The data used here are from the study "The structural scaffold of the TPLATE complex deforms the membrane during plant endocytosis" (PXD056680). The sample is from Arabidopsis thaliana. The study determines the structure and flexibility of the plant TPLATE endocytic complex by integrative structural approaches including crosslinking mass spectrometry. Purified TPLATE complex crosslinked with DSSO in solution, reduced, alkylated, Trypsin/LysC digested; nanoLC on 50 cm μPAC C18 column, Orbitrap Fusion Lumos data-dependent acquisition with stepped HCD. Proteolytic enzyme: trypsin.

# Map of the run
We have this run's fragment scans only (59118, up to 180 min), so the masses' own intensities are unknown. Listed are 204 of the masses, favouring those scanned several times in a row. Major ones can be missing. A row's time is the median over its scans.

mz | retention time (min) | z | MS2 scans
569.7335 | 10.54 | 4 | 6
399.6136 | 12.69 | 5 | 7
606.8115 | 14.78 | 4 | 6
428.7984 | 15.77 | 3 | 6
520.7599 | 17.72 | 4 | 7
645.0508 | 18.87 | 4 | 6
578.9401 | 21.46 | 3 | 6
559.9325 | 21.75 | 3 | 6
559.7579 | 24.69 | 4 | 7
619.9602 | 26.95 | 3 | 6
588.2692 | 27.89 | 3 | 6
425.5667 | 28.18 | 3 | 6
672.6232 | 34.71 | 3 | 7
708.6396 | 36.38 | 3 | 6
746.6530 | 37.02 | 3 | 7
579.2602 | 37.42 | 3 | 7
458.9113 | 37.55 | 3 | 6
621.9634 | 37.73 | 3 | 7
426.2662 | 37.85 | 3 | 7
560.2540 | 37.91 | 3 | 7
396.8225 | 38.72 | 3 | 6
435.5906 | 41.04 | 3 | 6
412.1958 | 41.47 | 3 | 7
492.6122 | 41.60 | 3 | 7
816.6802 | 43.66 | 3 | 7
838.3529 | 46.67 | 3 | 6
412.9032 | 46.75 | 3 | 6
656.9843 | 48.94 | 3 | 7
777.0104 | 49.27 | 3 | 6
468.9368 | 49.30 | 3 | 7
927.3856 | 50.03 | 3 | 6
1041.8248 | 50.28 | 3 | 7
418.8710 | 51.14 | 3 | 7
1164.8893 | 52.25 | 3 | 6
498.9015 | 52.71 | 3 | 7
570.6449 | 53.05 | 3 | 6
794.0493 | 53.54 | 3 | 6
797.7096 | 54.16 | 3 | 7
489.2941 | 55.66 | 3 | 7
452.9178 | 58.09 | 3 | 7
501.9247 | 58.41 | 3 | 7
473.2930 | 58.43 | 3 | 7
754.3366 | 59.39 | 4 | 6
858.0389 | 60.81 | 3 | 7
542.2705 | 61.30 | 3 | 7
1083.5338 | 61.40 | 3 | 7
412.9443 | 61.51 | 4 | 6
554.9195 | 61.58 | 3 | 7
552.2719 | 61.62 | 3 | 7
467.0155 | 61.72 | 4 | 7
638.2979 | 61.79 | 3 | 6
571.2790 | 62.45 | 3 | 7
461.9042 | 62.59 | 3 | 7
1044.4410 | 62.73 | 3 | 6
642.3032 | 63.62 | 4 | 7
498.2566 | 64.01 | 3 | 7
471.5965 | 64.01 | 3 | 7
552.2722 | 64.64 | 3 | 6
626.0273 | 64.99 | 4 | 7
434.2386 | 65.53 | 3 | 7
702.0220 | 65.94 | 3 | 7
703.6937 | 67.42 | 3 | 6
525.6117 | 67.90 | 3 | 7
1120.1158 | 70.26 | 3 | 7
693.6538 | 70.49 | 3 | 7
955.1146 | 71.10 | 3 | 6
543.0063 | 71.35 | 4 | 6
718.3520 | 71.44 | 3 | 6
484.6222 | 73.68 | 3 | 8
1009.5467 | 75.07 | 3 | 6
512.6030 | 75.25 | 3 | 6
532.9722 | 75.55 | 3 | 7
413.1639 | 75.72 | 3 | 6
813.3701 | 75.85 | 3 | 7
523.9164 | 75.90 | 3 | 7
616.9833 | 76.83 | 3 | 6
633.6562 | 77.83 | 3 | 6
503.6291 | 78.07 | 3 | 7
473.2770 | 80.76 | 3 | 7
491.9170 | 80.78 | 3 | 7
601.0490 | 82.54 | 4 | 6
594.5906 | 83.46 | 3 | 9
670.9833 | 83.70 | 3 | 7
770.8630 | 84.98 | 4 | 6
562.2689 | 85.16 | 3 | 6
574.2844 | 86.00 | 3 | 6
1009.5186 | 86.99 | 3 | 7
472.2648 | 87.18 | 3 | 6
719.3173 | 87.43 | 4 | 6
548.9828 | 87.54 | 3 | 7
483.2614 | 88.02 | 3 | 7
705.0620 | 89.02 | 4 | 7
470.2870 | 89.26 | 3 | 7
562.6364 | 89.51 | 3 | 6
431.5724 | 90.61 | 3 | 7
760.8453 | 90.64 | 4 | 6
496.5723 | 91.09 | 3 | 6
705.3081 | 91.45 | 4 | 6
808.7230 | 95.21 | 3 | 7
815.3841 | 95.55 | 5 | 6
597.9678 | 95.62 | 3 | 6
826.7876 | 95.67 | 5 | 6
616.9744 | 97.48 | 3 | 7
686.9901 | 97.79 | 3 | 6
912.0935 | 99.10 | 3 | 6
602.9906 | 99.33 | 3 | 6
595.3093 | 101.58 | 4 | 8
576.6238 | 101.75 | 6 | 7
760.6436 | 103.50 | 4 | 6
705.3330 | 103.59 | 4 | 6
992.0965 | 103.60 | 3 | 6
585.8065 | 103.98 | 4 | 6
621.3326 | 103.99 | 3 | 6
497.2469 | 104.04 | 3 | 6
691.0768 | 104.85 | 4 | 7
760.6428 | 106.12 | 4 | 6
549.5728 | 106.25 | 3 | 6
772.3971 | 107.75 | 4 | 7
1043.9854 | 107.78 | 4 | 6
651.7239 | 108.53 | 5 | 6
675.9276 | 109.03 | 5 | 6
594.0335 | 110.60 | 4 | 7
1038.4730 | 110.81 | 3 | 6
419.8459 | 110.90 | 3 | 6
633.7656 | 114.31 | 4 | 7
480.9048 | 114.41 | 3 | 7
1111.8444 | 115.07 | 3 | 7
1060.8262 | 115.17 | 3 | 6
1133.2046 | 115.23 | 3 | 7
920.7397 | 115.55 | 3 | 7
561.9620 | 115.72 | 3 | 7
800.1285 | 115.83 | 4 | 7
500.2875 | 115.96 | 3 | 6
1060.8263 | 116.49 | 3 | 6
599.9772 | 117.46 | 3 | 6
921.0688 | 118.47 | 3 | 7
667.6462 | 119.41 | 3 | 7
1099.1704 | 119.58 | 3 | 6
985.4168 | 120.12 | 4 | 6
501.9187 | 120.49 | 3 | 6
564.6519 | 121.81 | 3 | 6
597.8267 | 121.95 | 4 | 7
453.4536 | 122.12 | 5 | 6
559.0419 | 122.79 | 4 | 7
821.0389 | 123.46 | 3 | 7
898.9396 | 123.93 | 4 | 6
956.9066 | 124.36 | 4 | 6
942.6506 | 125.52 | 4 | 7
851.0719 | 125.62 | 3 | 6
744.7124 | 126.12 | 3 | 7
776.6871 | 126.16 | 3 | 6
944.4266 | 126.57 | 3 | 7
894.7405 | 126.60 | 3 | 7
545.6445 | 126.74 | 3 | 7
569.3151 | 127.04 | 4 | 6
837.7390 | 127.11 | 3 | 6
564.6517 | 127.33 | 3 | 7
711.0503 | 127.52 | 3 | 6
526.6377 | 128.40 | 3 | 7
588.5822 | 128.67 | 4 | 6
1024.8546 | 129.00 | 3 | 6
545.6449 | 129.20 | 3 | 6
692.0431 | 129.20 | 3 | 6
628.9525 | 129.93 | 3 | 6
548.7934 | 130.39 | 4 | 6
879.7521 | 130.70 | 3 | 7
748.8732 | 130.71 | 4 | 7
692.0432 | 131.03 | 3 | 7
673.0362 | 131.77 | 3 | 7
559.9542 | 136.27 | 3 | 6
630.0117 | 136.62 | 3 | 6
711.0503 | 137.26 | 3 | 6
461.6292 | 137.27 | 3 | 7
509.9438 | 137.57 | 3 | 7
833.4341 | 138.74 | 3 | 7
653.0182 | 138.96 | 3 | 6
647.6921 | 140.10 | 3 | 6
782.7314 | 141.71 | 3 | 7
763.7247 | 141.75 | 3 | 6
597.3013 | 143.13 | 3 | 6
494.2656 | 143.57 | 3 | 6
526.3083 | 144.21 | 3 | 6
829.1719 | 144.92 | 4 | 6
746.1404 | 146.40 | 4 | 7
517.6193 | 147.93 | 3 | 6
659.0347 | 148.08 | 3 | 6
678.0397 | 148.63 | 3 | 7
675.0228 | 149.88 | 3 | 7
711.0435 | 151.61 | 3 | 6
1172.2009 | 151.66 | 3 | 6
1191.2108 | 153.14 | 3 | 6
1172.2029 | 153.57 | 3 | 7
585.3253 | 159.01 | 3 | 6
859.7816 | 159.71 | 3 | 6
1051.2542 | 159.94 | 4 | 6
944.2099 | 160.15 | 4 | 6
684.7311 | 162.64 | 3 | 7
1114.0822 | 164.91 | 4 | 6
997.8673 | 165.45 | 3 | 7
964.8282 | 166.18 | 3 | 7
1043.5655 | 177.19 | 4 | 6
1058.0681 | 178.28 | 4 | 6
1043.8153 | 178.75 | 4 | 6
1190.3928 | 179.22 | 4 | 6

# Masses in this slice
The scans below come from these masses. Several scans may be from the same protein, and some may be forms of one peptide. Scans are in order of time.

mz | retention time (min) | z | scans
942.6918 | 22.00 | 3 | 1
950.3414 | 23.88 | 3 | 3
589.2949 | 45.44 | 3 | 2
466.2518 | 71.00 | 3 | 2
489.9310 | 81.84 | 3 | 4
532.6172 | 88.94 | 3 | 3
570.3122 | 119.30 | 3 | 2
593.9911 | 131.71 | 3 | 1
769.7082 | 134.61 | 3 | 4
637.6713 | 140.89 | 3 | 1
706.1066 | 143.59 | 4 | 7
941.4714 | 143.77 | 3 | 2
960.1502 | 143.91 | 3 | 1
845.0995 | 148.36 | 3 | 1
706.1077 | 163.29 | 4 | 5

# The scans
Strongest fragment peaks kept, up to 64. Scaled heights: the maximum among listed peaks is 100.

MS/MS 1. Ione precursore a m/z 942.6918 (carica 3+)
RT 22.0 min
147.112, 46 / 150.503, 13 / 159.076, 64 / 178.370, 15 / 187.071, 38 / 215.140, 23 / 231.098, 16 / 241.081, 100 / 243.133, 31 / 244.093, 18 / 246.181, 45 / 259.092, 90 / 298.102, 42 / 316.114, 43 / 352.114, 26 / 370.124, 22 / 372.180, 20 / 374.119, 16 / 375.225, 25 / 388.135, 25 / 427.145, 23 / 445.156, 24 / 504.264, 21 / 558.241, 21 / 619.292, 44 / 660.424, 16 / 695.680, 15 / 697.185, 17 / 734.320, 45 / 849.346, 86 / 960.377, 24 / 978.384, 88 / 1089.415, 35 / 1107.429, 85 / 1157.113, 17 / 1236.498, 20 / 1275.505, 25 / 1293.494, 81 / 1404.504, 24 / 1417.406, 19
Ranked matches: no peptide assigned

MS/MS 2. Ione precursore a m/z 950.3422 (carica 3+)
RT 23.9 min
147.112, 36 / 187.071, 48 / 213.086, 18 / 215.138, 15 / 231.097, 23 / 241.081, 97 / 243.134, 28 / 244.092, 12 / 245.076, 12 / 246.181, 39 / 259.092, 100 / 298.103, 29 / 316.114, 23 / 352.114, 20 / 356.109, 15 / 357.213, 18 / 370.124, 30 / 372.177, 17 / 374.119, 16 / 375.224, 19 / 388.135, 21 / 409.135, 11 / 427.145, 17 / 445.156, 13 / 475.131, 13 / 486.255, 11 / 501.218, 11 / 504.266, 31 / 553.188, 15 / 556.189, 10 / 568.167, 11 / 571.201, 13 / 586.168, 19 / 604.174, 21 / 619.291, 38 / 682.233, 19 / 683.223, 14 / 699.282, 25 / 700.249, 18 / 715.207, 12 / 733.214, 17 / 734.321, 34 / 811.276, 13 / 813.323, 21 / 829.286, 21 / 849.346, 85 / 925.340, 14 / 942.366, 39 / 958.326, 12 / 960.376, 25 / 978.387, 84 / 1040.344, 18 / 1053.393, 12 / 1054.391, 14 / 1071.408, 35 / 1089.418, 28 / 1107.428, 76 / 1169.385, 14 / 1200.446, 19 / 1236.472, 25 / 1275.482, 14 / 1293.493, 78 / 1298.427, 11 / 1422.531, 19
Ranked matches:
1. IEEES[Phospho]ENEEEEEGEEEDDDEEVK	95%
From: Protein TPLATE (TPLATE, F4J8D3)
Assignments:
147.112,y1+
187.071,EG internal
215.138,a2+
231.097,EE-CO internal
241.081,EE-H2O internal
243.134,b2+
244.092,EN internal
245.076,ED internal
246.181,y2+
259.092,EE internal
298.103,EEG-H2O internal
316.114,EEG internal
356.109,EED-H2O internal
357.213,y3-H2O+
370.124,EEE-H2O internal
372.177,b3+
374.119,EED internal
375.224,y3+
388.135,EEE internal
445.156,EEEG internal
475.131,EDDD internal
486.255,y4-H2O+
501.218,b4+
504.266,y4+
619.291,y5+
699.282,b6-H3PO4+
734.321,y6+
813.323,b7-H3PO4+
849.346,y7+
942.366,b8-H3PO4+
960.376,y8-H2O+
978.387,y8+
1040.344,b8+
1071.408,b9-H3PO4+
1089.418,y9-H2O+
1107.428,y9+
1169.385,b9+
1200.446,b10-H3PO4+
1236.472,y10+
1275.482,y11-H2O+
1293.493,y11+
1298.427,b10+
1422.531,y12+

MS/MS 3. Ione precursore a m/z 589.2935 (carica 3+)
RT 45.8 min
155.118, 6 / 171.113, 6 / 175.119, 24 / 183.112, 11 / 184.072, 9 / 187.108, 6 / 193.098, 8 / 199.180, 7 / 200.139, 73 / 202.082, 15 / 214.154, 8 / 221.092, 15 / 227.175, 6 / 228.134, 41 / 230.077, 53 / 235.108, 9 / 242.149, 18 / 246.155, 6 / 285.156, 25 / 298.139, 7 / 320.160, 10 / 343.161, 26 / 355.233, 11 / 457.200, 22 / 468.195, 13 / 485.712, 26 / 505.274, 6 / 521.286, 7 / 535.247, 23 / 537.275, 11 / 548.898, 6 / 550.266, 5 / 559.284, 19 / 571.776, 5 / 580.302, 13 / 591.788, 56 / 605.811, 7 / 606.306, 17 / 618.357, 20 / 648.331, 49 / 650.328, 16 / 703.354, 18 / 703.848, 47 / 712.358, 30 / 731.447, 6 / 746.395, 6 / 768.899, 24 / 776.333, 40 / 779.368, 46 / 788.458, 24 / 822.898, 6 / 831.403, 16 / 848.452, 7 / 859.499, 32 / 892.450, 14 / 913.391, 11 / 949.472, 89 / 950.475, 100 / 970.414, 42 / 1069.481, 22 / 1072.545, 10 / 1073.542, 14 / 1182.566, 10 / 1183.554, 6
Ranked matches:
1. NDIQILVGHGC[Carbamidomethyl]PATDR	99%
From: Zinc finger (Ran-binding) family protein (SED1, Q9C7M2)
Assignments:
175.119,y1+
199.180,IL-CO internal
202.082,a2+
214.154,IQ-CO internal
227.175,IL internal
230.077,b2+
242.149,IQ internal
343.161,b3+
355.233,IQI internal
457.200,y8++
485.712,y9++
535.247,y10++
559.284,y5+
591.788,y11++
648.331,y12++
703.354,y13-H2O++
703.848,y13-NH3++
712.358,y13++
768.899,y14++
776.333,y7+
913.391,y8+
970.414,y9+
1069.481,y10+
1182.566,y11+

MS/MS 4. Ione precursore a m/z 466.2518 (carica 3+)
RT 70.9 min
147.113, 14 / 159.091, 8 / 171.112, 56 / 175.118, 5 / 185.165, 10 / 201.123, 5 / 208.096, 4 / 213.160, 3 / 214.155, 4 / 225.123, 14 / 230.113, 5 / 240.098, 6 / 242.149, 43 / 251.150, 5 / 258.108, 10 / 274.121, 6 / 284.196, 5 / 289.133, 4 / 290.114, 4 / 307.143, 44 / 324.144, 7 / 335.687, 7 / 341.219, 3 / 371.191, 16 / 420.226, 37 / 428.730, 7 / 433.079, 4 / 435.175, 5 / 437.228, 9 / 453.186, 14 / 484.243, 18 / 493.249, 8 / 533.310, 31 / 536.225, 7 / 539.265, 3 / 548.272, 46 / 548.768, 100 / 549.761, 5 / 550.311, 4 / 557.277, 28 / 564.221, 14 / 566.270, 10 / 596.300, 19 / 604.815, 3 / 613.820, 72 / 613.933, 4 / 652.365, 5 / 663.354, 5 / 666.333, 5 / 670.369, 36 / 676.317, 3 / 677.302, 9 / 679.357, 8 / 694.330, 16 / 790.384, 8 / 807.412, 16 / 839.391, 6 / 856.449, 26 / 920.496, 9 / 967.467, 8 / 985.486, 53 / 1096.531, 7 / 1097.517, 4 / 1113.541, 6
Ranked matches:
1. AVLQEWHILC[Carbamidomethyl]K	99%
From: Protein TPLATE (TPLATE, F4J8D3)
Assignments:
147.113,y1+
159.091,immonium W
171.112,b2+
185.165,VL-CO internal
213.160,VL internal
214.155,LQ-CO internal
230.113,QE-CO internal
240.098,QE-H2O internal
242.149,LQ internal
251.150,HI internal
258.108,QE internal
274.121,LC[Carbamidomethyl] internal
284.196,b3+
289.133,y2-H2O+
290.114,y2-NH3+
307.143,y2+
324.144,WH internal
335.687,y5++
341.219,VLQ internal
371.191,LQE internal
420.226,y3+
428.730,y6++
435.175,EWH-H2O internal
437.228,WHI internal
453.186,EWH internal
484.243,y7-H2O++
493.249,y7++
533.310,y4+
548.272,y8-H2O++
548.768,y8-NH3++
550.311,WHIL internal
557.277,y8++
566.270,EWHI internal
604.815,y9-H2O++
613.820,y9++
663.354,y10++
670.369,y5+
856.449,y6+
985.486,y7+
1096.531,y8-NH3+
1113.541,y8+

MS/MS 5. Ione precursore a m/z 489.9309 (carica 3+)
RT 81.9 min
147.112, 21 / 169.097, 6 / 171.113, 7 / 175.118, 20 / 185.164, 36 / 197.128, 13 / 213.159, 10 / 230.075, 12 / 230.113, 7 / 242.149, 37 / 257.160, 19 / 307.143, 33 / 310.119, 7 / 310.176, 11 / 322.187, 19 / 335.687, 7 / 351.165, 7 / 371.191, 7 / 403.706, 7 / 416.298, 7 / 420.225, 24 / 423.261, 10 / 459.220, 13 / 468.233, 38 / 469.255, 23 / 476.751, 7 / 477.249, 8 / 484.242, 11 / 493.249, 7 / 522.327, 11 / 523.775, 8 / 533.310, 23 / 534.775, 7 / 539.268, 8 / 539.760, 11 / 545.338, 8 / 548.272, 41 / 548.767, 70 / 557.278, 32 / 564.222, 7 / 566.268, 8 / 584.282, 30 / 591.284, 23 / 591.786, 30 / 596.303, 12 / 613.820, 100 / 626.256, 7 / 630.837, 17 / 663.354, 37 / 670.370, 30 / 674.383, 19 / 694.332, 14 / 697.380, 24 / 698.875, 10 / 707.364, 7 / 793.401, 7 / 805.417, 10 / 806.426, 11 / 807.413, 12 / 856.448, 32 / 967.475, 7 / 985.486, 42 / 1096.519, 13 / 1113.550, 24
Against scan 4, the neutral mass is about 71.04 Da heavier. Recurring here: that scan's y5++, y6+, y7+, y7++, y8+, y8++, y9++ and y10++. Shifted by that mass: that scan's b2+ to 242.149 (b3+ here).
Ranked matches:
1. AAVLQEWHILC[Carbamidomethyl]K	99%
From: Protein TPLATE (TPLATE, F4J8D3)
Assignments:
147.112,y1+
171.113,AV internal
185.164,VL-CO internal
213.159,VL internal
242.149,b3+
307.143,y2+
335.687,y5++
371.191,LQE internal
420.225,y3+
484.242,y7-H2O++
493.249,y7++
533.310,y4+
548.272,y8-H2O++
548.767,y8-NH3++
557.278,y8++
566.268,EWHI internal
613.820,y9++
663.354,y10++
670.370,y5+
698.875,y11++
856.448,y6+
967.475,y7-H2O+
985.486,y7+
1096.519,y8-NH3+
1113.550,y8+

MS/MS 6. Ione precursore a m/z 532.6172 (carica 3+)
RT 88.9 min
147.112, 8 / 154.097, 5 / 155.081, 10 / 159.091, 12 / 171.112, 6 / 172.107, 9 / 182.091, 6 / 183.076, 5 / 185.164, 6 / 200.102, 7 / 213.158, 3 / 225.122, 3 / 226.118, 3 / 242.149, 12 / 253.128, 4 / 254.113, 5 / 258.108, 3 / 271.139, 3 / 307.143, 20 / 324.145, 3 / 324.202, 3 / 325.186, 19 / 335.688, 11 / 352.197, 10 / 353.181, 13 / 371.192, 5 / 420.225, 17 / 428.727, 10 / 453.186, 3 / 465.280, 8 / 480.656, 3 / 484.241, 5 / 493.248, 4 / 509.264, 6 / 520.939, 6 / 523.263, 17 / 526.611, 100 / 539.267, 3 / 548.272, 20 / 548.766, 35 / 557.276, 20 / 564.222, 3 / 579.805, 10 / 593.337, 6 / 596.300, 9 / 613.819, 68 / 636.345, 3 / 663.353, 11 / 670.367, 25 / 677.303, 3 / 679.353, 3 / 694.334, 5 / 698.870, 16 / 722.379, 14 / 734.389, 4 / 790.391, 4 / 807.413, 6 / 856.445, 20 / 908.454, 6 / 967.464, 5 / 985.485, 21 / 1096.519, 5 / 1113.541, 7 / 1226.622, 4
Compared with scan 5, this peptide measures about 128.06 Da heavier. Recurring here: scan 5's y6+, y7+, y7++, y8+, y8++, y9++, y10++ and y11++.
Ranked matches:
1. QAAVLQEWHILC[Carbamidomethyl]K	99%
From: Protein TPLATE (TPLATE, F4J8D3)
Assignments:
147.112,y1+
159.091,immonium W
171.112,AV internal
172.107,a2+
182.091,b2-H2O+
183.076,b2-NH3+
185.164,VL-CO internal
200.102,b2+
213.158,VL internal
242.149,LQ internal
253.128,b3-H2O+
254.113,b3-NH3+
258.108,QE internal
271.139,b3+
307.143,y2+
324.145,WH internal
335.688,y5++
352.197,b4-H2O+
353.181,b4-NH3+
371.192,LQE internal
420.225,y3+
428.727,y6++
453.186,EWH internal
465.280,b5-H2O+
484.241,y7-H2O++
493.248,y7++
523.263,b9-H2O++
526.611,prec-H2O+++
548.272,y8-H2O++
548.766,y8-NH3++
557.276,y8++
579.805,b10-H2O++
593.337,b6-H2O+
613.819,y9++
636.345,b11-H2O++
663.353,y10++
670.367,y5+
698.870,y11++
722.379,b7-H2O+
734.389,y12++
856.445,y6+
908.454,b8-H2O+
985.485,y7+
1096.519,y8-NH3+
1113.541,y8+
1226.622,y9+

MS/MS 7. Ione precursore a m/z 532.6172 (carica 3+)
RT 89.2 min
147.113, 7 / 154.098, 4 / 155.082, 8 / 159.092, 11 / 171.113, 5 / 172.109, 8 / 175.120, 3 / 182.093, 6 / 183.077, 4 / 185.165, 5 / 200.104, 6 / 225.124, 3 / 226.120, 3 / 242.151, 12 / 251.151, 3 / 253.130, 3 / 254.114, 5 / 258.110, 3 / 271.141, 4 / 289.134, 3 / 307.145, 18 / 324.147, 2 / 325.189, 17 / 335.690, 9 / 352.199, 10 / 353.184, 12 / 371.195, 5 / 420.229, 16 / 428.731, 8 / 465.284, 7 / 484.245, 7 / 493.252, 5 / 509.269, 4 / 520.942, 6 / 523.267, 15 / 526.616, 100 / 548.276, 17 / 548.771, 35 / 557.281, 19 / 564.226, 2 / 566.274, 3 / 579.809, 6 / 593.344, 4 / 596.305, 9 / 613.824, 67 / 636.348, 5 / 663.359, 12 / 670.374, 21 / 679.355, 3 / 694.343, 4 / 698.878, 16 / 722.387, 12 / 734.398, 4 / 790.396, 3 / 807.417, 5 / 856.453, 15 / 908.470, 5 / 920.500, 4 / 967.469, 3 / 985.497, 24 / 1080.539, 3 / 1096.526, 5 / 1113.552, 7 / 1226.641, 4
Same precursor as scan 6 and at about the same time. Recurring here: scan 6's y7++, y8+, y8++, y9+, y9++, y10++, y11++ and y12++.
Ranked matches:
1. QAAVLQEWHILC[Carbamidomethyl]K	99%
From: Protein TPLATE (TPLATE, F4J8D3)
Assignments:
147.113,y1+
159.092,immonium W
171.113,AV internal
172.109,a2+
182.093,b2-H2O+
183.077,b2-NH3+
200.104,b2+
242.151,LQ internal
251.151,HI internal
253.130,b3-H2O+
254.114,b3-NH3+
258.110,QE internal
271.141,b3+
289.134,y2-H2O+
307.145,y2+
324.147,WH internal
335.690,y5++
352.199,b4-H2O+
353.184,b4-NH3+
371.195,LQE internal
420.229,y3+
428.731,y6++
465.284,b5-H2O+
484.245,y7-H2O++
493.252,y7++
523.267,b9-H2O++
526.616,prec-H2O+++
548.276,y8-H2O++
548.771,y8-NH3++
557.281,y8++
566.274,EWHI internal
579.809,b10-H2O++
593.344,b6-H2O+
613.824,y9++
636.348,b11-H2O++
663.359,y10++
670.374,y5+
698.878,y11++
722.387,b7-H2O+
734.398,y12++
856.453,y6+
908.470,b8-H2O+
985.497,y7+
1096.526,y8-NH3+
1113.552,y8+
1226.641,y9+

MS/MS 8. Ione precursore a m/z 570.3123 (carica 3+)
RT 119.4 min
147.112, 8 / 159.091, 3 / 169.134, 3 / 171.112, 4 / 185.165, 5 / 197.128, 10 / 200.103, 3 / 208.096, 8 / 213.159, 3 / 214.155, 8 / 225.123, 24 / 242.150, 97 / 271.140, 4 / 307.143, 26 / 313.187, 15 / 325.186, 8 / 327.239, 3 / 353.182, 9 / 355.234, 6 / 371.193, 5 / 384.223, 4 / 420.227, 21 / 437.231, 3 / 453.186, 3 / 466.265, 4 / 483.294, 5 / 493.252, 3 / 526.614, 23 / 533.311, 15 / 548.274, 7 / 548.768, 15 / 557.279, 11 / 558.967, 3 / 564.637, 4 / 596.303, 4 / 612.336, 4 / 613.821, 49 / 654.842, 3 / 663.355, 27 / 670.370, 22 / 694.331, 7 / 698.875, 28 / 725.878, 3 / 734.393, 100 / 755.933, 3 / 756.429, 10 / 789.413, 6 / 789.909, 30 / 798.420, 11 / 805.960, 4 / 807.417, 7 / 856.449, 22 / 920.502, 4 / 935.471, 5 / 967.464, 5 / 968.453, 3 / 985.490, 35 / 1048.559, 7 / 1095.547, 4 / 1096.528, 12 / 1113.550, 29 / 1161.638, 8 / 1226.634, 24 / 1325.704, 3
Compared with scan 6, this peptide measures about 113.09 Da heavier. Recurring here: that scan's y7++, y8+, y8++, y9+, y9++, y10++, y11++ and y12++. Moved by the same mass: that scan's b2+ to 313.187 (b3+ here), b3+ to 384.223 (b4+ here).
Ranked matches:
1. LQAAVLQEWHILC[Carbamidomethyl]K	99%
From: Protein TPLATE (TPLATE, F4J8D3)
Assignments:
147.112,y1+
159.091,immonium W
171.112,AV internal
185.165,VL-CO internal
200.103,QA internal
213.159,VL internal
214.155,a2+
225.123,b2-NH3+
242.150,b2+
271.140,QAA internal
307.143,y2+
313.187,b3+
353.182,LQE-H2O internal
355.234,AAVL internal
371.193,LQE internal
384.223,b4+
420.227,y3+
437.231,WHI internal
453.186,EWH internal
466.265,b5-NH3+
483.294,b5+
493.252,y7++
533.311,y4+
548.274,y8-H2O++
548.768,y8-NH3++
557.279,y8++
564.637,prec-NH3+++
613.821,y9++
654.842,y10-NH3++
663.355,y10++
670.370,y5+
698.875,y11++
725.878,y12-NH3++
734.393,y12++
789.413,y13-H2O++
789.909,y13-NH3++
798.420,y13++
856.449,y6+
985.490,y7+
1095.547,y8-H2O+
1096.528,y8-NH3+
1113.550,y8+
1226.634,y9+
1325.704,y10+

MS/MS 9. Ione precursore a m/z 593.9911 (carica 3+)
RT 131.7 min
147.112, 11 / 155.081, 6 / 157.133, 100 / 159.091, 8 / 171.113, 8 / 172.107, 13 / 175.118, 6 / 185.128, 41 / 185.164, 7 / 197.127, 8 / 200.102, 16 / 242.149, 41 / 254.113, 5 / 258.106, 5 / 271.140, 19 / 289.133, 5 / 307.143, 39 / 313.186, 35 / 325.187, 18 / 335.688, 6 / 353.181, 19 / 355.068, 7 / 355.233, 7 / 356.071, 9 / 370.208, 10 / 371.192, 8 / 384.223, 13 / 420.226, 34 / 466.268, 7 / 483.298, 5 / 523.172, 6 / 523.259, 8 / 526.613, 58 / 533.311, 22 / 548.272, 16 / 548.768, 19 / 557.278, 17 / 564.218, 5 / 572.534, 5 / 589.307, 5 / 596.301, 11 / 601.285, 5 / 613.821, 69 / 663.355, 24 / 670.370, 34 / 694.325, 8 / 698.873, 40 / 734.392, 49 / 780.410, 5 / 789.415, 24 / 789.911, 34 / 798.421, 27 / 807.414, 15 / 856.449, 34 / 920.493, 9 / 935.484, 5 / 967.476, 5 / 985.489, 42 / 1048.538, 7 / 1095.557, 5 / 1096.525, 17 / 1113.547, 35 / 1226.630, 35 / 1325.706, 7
Against scan 8, the neutral mass is about 71.04 Da heavier. Recurring here: that scan's y8++, y9+, y9++, y10+, y10++, y11++, y12++ and y13++. Shifted by that mass: that scan's b2+ to 313.186 (b3+ here), b3+ to 384.223 (b4+ here).
Ranked matches:
1. ALQAAVLQEWHILC[Carbamidomethyl]K	99%
From: Protein TPLATE (TPLATE, F4J8D3)
Assignments:
147.112,y1+
157.133,a2+
159.091,immonium W
171.113,AV internal
172.107,QA-CO internal
185.128,b2+
200.102,QA internal
242.149,LQ internal
258.106,QE internal
271.140,QAA internal
289.133,y2-H2O+
307.143,y2+
313.186,b3+
335.688,y5++
353.181,LQE-H2O internal
355.233,AAVL internal
370.208,QAAV internal
371.192,LQE internal
384.223,b4+
420.226,y3+
533.311,y4+
548.272,y8-H2O++
548.768,y8-NH3++
557.278,y8++
613.821,y9++
663.355,y10++
670.370,y5+
698.873,y11++
734.392,y12++
789.415,y13-H2O++
789.911,y13-NH3++
798.421,y13++
856.449,y6+
967.476,y7-H2O+
985.489,y7+
1096.525,y8-NH3+
1113.547,y8+
1226.630,y9+
1325.706,y10+

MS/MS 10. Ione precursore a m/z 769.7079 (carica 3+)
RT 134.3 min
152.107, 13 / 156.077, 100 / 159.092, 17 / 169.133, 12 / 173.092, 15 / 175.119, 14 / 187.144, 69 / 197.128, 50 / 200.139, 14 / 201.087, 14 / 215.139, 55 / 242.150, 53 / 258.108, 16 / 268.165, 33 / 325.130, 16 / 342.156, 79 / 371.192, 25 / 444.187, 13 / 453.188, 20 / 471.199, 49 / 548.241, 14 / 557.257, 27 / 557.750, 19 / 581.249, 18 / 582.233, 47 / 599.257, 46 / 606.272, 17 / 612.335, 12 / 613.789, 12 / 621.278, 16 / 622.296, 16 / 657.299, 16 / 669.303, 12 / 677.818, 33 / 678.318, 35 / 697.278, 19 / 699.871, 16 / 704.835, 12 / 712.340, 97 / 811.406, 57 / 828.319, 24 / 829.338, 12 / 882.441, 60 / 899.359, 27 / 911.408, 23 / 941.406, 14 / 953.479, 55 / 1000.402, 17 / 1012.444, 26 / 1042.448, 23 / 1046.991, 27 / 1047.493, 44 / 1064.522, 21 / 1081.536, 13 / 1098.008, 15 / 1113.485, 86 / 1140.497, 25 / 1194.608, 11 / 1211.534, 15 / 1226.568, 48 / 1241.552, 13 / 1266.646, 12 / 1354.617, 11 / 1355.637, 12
Ranked matches:
1. LTAEETEHMALQAAVLQEWH	99%
From: Protein TPLATE (TPLATE, F4J8D3)
Assignments:
156.077,y1+
159.092,immonium W
173.092,TA internal
187.144,a2+
197.128,b2-H2O+
201.087,AE internal
215.139,b2+
242.150,LQ internal
258.108,QE internal
268.165,b3-H2O+
342.156,y2+
371.192,LQE internal
444.187,QEW internal
453.188,y3-H2O+
471.199,y3+
548.241,b10-H2O++
581.249,y4-H2O+
582.233,y4-NH3+
599.257,y4+
613.789,b11++
669.303,b12-NH3++
677.818,b12++
678.318,b12++ M+1
712.340,y5+
811.406,y6+
882.441,y7+
911.408,b8+
953.479,y8+
1042.448,b9+
1046.991,y18++
1047.493,y18++ M+1
1064.522,y9-NH3+
1081.536,y9+
1113.485,b10+
1226.568,b11+
1354.617,b12+

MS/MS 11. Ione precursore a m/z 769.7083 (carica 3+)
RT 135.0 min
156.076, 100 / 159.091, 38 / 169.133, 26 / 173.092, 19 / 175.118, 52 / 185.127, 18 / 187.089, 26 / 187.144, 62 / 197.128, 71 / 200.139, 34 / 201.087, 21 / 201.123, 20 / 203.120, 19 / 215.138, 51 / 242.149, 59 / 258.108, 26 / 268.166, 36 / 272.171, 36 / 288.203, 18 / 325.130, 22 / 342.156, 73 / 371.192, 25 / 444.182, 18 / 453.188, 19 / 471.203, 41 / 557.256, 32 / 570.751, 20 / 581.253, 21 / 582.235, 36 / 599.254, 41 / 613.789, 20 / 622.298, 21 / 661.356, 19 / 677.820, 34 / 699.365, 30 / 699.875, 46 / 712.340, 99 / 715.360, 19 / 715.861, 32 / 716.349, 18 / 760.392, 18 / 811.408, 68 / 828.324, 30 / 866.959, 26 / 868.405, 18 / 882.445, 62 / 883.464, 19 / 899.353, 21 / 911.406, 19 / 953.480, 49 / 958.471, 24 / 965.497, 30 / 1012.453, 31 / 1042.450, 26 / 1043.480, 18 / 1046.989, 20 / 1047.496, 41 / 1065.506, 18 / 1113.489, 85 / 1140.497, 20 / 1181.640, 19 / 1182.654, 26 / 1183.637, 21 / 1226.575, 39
Same precursor as scan 10. The peaks in common include scan 10's y2+, y3+, y4+, y5+, y6+, y7+, y8+ and y18++.
Ranked matches:
1. LTAEETEHMALQAAVLQEWH	99%
From: Protein TPLATE (TPLATE, F4J8D3)
Assignments:
156.076,y1+
159.091,immonium W
173.092,TA internal
185.127,AL internal
187.144,a2+
197.128,b2-H2O+
201.087,AE internal
215.138,b2+
242.149,LQ internal
258.108,QE internal
268.166,b3-H2O+
342.156,y2+
371.192,LQE internal
453.188,y3-H2O+
471.203,y3+
582.235,y4-NH3+
599.254,y4+
613.789,b11++
677.820,b12++
712.340,y5+
811.408,y6+
882.445,y7+
911.406,b8+
953.480,y8+
1042.450,b9+
1046.989,y18++
1047.496,y18++ M+1
1113.489,b10+
1226.575,b11+

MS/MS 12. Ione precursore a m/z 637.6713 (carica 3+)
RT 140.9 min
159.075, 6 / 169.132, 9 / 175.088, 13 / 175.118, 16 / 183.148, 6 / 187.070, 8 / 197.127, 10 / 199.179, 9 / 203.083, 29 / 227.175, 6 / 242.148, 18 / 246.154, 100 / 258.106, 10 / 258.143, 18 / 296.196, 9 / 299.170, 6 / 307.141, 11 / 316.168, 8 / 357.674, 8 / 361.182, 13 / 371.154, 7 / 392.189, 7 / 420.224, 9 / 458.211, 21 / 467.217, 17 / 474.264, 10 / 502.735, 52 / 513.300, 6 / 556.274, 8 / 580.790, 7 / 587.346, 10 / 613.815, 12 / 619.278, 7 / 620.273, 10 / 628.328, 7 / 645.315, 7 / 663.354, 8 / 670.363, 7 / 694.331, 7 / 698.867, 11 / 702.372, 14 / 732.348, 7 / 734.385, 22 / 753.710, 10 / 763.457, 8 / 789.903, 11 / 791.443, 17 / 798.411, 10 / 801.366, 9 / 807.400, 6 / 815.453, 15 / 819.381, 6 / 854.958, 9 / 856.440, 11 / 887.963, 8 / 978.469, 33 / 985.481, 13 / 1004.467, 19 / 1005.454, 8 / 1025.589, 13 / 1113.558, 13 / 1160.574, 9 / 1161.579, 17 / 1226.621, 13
Relative to scan 9, this peptide measures about 131.04 Da heavier. The peaks in common include scan 9's y6+, y7+, y9+, y9++, y10++, y11++, y12++ and y13++. Shifted by that mass: scan 9's b2+ to 316.168 (b3+ here).
Ranked matches:
1. MALQAAVLQEWHILC[Carbamidomethyl]K	99%
From: Protein TPLATE (TPLATE, F4J8D3)
Assignments:
175.088,a2+
203.083,b2+
242.148,AAV internal
307.141,y2+
316.168,b3+
420.224,y3+
613.815,y9++
663.354,y10++
670.363,y5+
698.867,y11++
734.385,y12++
789.903,y13-NH3++
798.411,y13++
854.958,y14++
856.440,y6+
985.481,y7+
1226.621,y9+

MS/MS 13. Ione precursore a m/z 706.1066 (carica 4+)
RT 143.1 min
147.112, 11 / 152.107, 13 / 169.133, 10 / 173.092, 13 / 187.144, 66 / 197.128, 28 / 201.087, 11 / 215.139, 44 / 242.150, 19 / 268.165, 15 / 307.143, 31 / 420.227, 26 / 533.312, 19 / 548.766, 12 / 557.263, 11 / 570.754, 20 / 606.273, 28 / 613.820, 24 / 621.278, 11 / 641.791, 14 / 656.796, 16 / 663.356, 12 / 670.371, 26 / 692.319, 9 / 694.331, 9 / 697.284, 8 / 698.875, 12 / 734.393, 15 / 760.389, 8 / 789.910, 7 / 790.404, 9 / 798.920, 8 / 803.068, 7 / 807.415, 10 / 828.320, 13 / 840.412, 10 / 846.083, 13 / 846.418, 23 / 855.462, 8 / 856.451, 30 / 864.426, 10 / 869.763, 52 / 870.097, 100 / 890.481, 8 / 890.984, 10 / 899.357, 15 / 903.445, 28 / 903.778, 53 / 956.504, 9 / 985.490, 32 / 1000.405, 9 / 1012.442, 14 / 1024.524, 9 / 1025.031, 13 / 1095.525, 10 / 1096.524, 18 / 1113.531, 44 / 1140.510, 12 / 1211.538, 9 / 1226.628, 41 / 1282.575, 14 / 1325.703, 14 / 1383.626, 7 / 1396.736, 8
Compared with scan 11, the neutral mass is about 514.29 Da heavier. Recurring here: that scan's b2+. Moved by the same mass: scan 11's y1+ to 670.371 (y5+ here), y2+ to 856.451 (y6+ here), y3+ to 985.490 (y7+ here), y5+ to 1226.628 (y9+ here), y6+ to 1325.703 (y10+ here).
Ranked matches:
1. LTAEETEHMALQAAVLQEWHILC[Carbamidomethyl]K	99%
From: Protein TPLATE (TPLATE, F4J8D3)
Assignments:
147.112,y1+
173.092,TA internal
187.144,a2+
197.128,b2-H2O+
201.087,AE internal
215.139,b2+
242.150,LQ internal
268.165,b3-H2O+
307.143,y2+
420.227,y3+
533.312,y4+
548.766,y8-NH3++
613.820,y9++
663.356,y10++
670.371,y5+
698.875,y11++
734.393,y12++
789.910,y13-NH3++
803.068,y20+++
846.083,y21+++
846.418,b16-NH3++
856.451,y6+
869.763,y22+++
870.097,y22+++ M+1
890.481,y15++
890.984,y15++ M+1
903.445,y23+++
903.778,y23+++ M+1
985.490,y7+
1024.524,y17++
1025.031,y17++ M+1
1096.524,y8-NH3+
1226.628,y9+
1325.703,y10+
1396.736,y11+

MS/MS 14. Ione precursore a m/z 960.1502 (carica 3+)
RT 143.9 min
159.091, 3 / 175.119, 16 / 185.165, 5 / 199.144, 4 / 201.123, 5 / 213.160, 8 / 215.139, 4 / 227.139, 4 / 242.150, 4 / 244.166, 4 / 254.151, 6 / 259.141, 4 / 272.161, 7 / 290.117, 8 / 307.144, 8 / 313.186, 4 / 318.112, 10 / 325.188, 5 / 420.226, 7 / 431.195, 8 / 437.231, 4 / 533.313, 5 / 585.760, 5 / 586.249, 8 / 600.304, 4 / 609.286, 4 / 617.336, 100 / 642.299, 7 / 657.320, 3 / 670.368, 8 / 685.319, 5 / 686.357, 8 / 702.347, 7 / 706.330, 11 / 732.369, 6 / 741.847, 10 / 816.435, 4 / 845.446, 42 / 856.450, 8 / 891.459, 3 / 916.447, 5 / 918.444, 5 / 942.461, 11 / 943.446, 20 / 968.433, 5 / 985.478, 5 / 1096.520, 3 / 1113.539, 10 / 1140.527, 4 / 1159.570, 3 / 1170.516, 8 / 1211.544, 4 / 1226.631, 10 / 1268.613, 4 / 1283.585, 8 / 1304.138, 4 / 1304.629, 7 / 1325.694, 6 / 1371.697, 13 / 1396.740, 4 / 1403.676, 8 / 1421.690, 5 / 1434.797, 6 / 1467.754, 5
Against scan 13, the neutral mass is about 57.03 Da heavier. Recurring here: that scan's y3+, y4+, y5+, y6+, y7+, y9+, y10+ and y11+.
Ranked matches:
1. [Carbamidomethyl]-LTAEETEHMALQAAVLQEWHILC[Carbamidomethyl]K	65%
From: Protein TPLATE (TPLATE, F4J8D3), if the peptide is right
Assignments:
159.091,immonium W
242.150,AAV internal
244.166,a2+
254.151,b2-H2O+
272.161,b2+
290.117,y2-NH3+
307.144,y2+
313.186,ALQ internal
325.188,b3-H2O+
420.226,y3+
437.231,WHI internal
533.313,y4+
585.760,b10++
642.299,b11++
670.368,y5+
706.330,b12++
741.847,b13++
856.450,y6+
968.433,b8+
985.478,y7+
1096.520,y8-NH3+
1113.539,y8+
1170.516,b10+
1226.631,y9+
1268.613,y21++
1283.585,b11+
1304.138,y22++
1325.694,y10+
1396.740,y11+

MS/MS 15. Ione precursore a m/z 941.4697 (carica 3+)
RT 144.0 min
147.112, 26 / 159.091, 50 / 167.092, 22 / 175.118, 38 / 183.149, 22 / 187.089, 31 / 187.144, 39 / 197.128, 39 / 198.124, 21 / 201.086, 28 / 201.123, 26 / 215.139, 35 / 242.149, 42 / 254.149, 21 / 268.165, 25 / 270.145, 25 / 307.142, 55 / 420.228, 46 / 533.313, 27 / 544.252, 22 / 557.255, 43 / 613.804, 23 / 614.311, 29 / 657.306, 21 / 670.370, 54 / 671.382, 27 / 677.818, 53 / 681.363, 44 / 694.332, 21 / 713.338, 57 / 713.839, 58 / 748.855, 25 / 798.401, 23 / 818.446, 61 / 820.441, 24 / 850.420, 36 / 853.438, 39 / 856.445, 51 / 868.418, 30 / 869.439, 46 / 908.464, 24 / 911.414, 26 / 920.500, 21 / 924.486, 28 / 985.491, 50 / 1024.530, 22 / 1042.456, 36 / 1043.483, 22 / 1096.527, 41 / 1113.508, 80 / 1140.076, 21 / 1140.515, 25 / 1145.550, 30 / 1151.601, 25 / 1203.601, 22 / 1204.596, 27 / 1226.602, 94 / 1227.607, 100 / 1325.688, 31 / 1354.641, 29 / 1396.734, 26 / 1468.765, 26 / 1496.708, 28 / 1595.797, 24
Against scan 13, this peptide measures about 0.99 Da heavier. Shared peaks include that scan's b2+, y1+, y2+, y3+, y4+, y5+, y6+ and y7+. Moved by the same mass, divided by the ion's charge: scan 13's y9+ to 1227.607, y9++ to 614.311.
Ranked matches:
1. LTAEETEHMALQAAVLQ[Deamidated]EWHILC[Carbamidomethyl]K	90%
From: Protein TPLATE (TPLATE, F4J8D3)
Assignments:
147.112,y1+
159.091,immonium W
187.144,a2+
197.128,b2-H2O+
201.086,AE internal
215.139,b2+
242.149,LQ internal
268.165,b3-H2O+
307.142,y2+
420.228,y3+
533.313,y4+
544.252,b5+
557.255,b10++
614.311,y9++
670.370,y5+
677.818,b12++
713.338,b13++
713.839,b13++ M+1
748.855,b14++
798.401,b15++
856.445,y6+
911.414,b8+
985.491,y7+
1042.456,b9+
1096.527,y8-H2O+
1113.508,b10+
1140.076,y19++
1145.550,b20++
1204.596,y20++
1227.607,y9+
1354.641,b12+
1468.765,y12+
1496.708,b14+
1595.797,b15+

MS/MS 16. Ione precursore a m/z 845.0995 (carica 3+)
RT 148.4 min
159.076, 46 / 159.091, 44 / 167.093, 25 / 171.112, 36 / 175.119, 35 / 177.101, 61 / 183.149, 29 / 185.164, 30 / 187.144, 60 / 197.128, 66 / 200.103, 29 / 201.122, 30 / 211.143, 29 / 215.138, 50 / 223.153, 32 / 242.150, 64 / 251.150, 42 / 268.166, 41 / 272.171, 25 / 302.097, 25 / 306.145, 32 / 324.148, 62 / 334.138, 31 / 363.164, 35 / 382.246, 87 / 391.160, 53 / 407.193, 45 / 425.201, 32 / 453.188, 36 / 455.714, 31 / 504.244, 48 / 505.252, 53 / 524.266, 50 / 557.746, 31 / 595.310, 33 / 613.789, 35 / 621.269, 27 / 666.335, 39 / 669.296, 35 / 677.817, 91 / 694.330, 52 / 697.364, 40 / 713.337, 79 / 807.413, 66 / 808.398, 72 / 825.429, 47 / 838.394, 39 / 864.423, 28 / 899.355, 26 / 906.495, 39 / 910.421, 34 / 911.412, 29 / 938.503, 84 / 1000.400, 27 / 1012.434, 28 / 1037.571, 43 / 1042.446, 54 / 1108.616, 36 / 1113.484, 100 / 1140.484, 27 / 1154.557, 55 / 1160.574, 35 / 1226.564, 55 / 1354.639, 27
Relative to scan 11, the neutral mass is about 226.17 Da heavier. Recurring here: scan 11's b2+, b8+, b9+, b10+, b11+, b11++ and b12++. Shifted by that mass: that scan's y1+ to 382.246 (y3+ here), y3+ to 697.364 (y5+ here), y4+ to 825.429 (y6+ here), y5+ to 938.503 (y7+ here), y6+ to 1037.571 (y8+ here).
Ranked matches:
1. LTAEETEHMALQAAVLQEWHIL	99%
From: Protein TPLATE (TPLATE, F4J8D3)
Assignments:
159.091,immonium W
171.112,AV internal
187.144,a2+
197.128,b2-H2O+
200.103,QA internal
215.138,b2+
223.153,HI-CO internal
242.150,LQ internal
251.150,HI internal
268.166,b3-H2O+
382.246,y3+
453.188,EWH internal
613.789,b11++
669.296,b12-NH3++
677.817,b12++
697.364,y5+
713.337,b13++
807.413,y6-H2O+
808.398,y6-NH3+
825.429,y6+
911.412,b8+
938.503,y7+
1037.571,y8+
1042.446,b9+
1108.616,y9+
1113.484,b10+
1226.564,b11+
1354.639,b12+

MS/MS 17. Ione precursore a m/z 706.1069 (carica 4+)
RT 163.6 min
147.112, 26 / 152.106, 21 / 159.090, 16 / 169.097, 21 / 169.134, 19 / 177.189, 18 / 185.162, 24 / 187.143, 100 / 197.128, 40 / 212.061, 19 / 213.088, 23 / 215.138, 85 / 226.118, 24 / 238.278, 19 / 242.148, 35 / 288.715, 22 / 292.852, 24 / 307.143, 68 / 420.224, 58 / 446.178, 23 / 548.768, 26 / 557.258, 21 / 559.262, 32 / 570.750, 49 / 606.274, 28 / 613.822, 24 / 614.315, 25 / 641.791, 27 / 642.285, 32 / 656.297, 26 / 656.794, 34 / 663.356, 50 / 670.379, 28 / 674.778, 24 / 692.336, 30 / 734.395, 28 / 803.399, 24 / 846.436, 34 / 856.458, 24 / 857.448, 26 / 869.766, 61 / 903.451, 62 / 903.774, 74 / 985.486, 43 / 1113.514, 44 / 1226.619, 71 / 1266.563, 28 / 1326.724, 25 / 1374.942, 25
Same precursor as scan 13, but 20 min later. Shared peaks include scan 13's y6+, y7+, y9+, y9++, y10++, y12++, y22+++ and y23+++.
Ranked matches:
1. LTAEETEHMALQAAVLQEWHILC[Carbamidomethyl]K	99%
From: Protein TPLATE (TPLATE, F4J8D3)
Assignments:
147.112,y1+
159.090,immonium W
187.143,a2+
197.128,b2-H2O+
215.138,b2+
242.148,LQ internal
307.143,y2+
420.224,y3+
548.768,y8-NH3++
557.258,b10++
613.822,y9++
663.356,y10++
670.379,y5+
734.395,y12++
846.436,y14-NH3++
856.458,y6+
869.766,y22+++
903.451,y23+++
985.486,y7+
1226.619,y9+

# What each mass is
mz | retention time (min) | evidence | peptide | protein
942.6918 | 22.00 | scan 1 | not assigned | -
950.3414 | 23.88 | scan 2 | IEEES[Phospho]ENEEEEEGEEEDDDEEVK | TPLATE
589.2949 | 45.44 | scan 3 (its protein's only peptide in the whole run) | NDIQILVGHGC[Carbamidomethyl]PATDR | SED1 (rests on one peptide)
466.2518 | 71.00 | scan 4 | AVLQEWHILC[Carbamidomethyl]K | TPLATE
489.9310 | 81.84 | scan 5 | AAVLQEWHILC[Carbamidomethyl]K | TPLATE
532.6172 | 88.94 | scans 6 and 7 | QAAVLQEWHILC[Carbamidomethyl]K | TPLATE
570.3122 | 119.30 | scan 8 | LQAAVLQEWHILC[Carbamidomethyl]K | TPLATE
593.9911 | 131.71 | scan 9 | ALQAAVLQEWHILC[Carbamidomethyl]K | TPLATE
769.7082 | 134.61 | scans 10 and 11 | LTAEETEHMALQAAVLQEWH | TPLATE
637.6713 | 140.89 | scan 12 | MALQAAVLQEWHILC[Carbamidomethyl]K | TPLATE
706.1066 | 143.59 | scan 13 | LTAEETEHMALQAAVLQEWHILC[Carbamidomethyl]K | TPLATE
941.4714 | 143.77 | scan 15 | LTAEETEHMALQAAVLQ[Deamidated]EWHILC[Carbamidomethyl]K | TPLATE
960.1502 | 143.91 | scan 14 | [Carbamidomethyl]-LTAEETEHMALQAAVLQEWHILC[Carbamidomethyl]K (uncertain) | TPLATE, if the peptide is right
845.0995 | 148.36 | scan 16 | LTAEETEHMALQAAVLQEWHIL | TPLATE
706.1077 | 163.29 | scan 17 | LTAEETEHMALQAAVLQEWHILC[Carbamidomethyl]K | TPLATE

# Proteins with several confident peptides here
- Scans 2, 4, 5, 6, 7, 8, 9, 10, 11, 12, 13, 15, 16 and 17: 10 peptides of Protein TPLATE (TPLATE, F4J8D3). These scans cover residues 1096-1118 and 1145-1168 of its 1176 residues. Scan 14 may belong here too.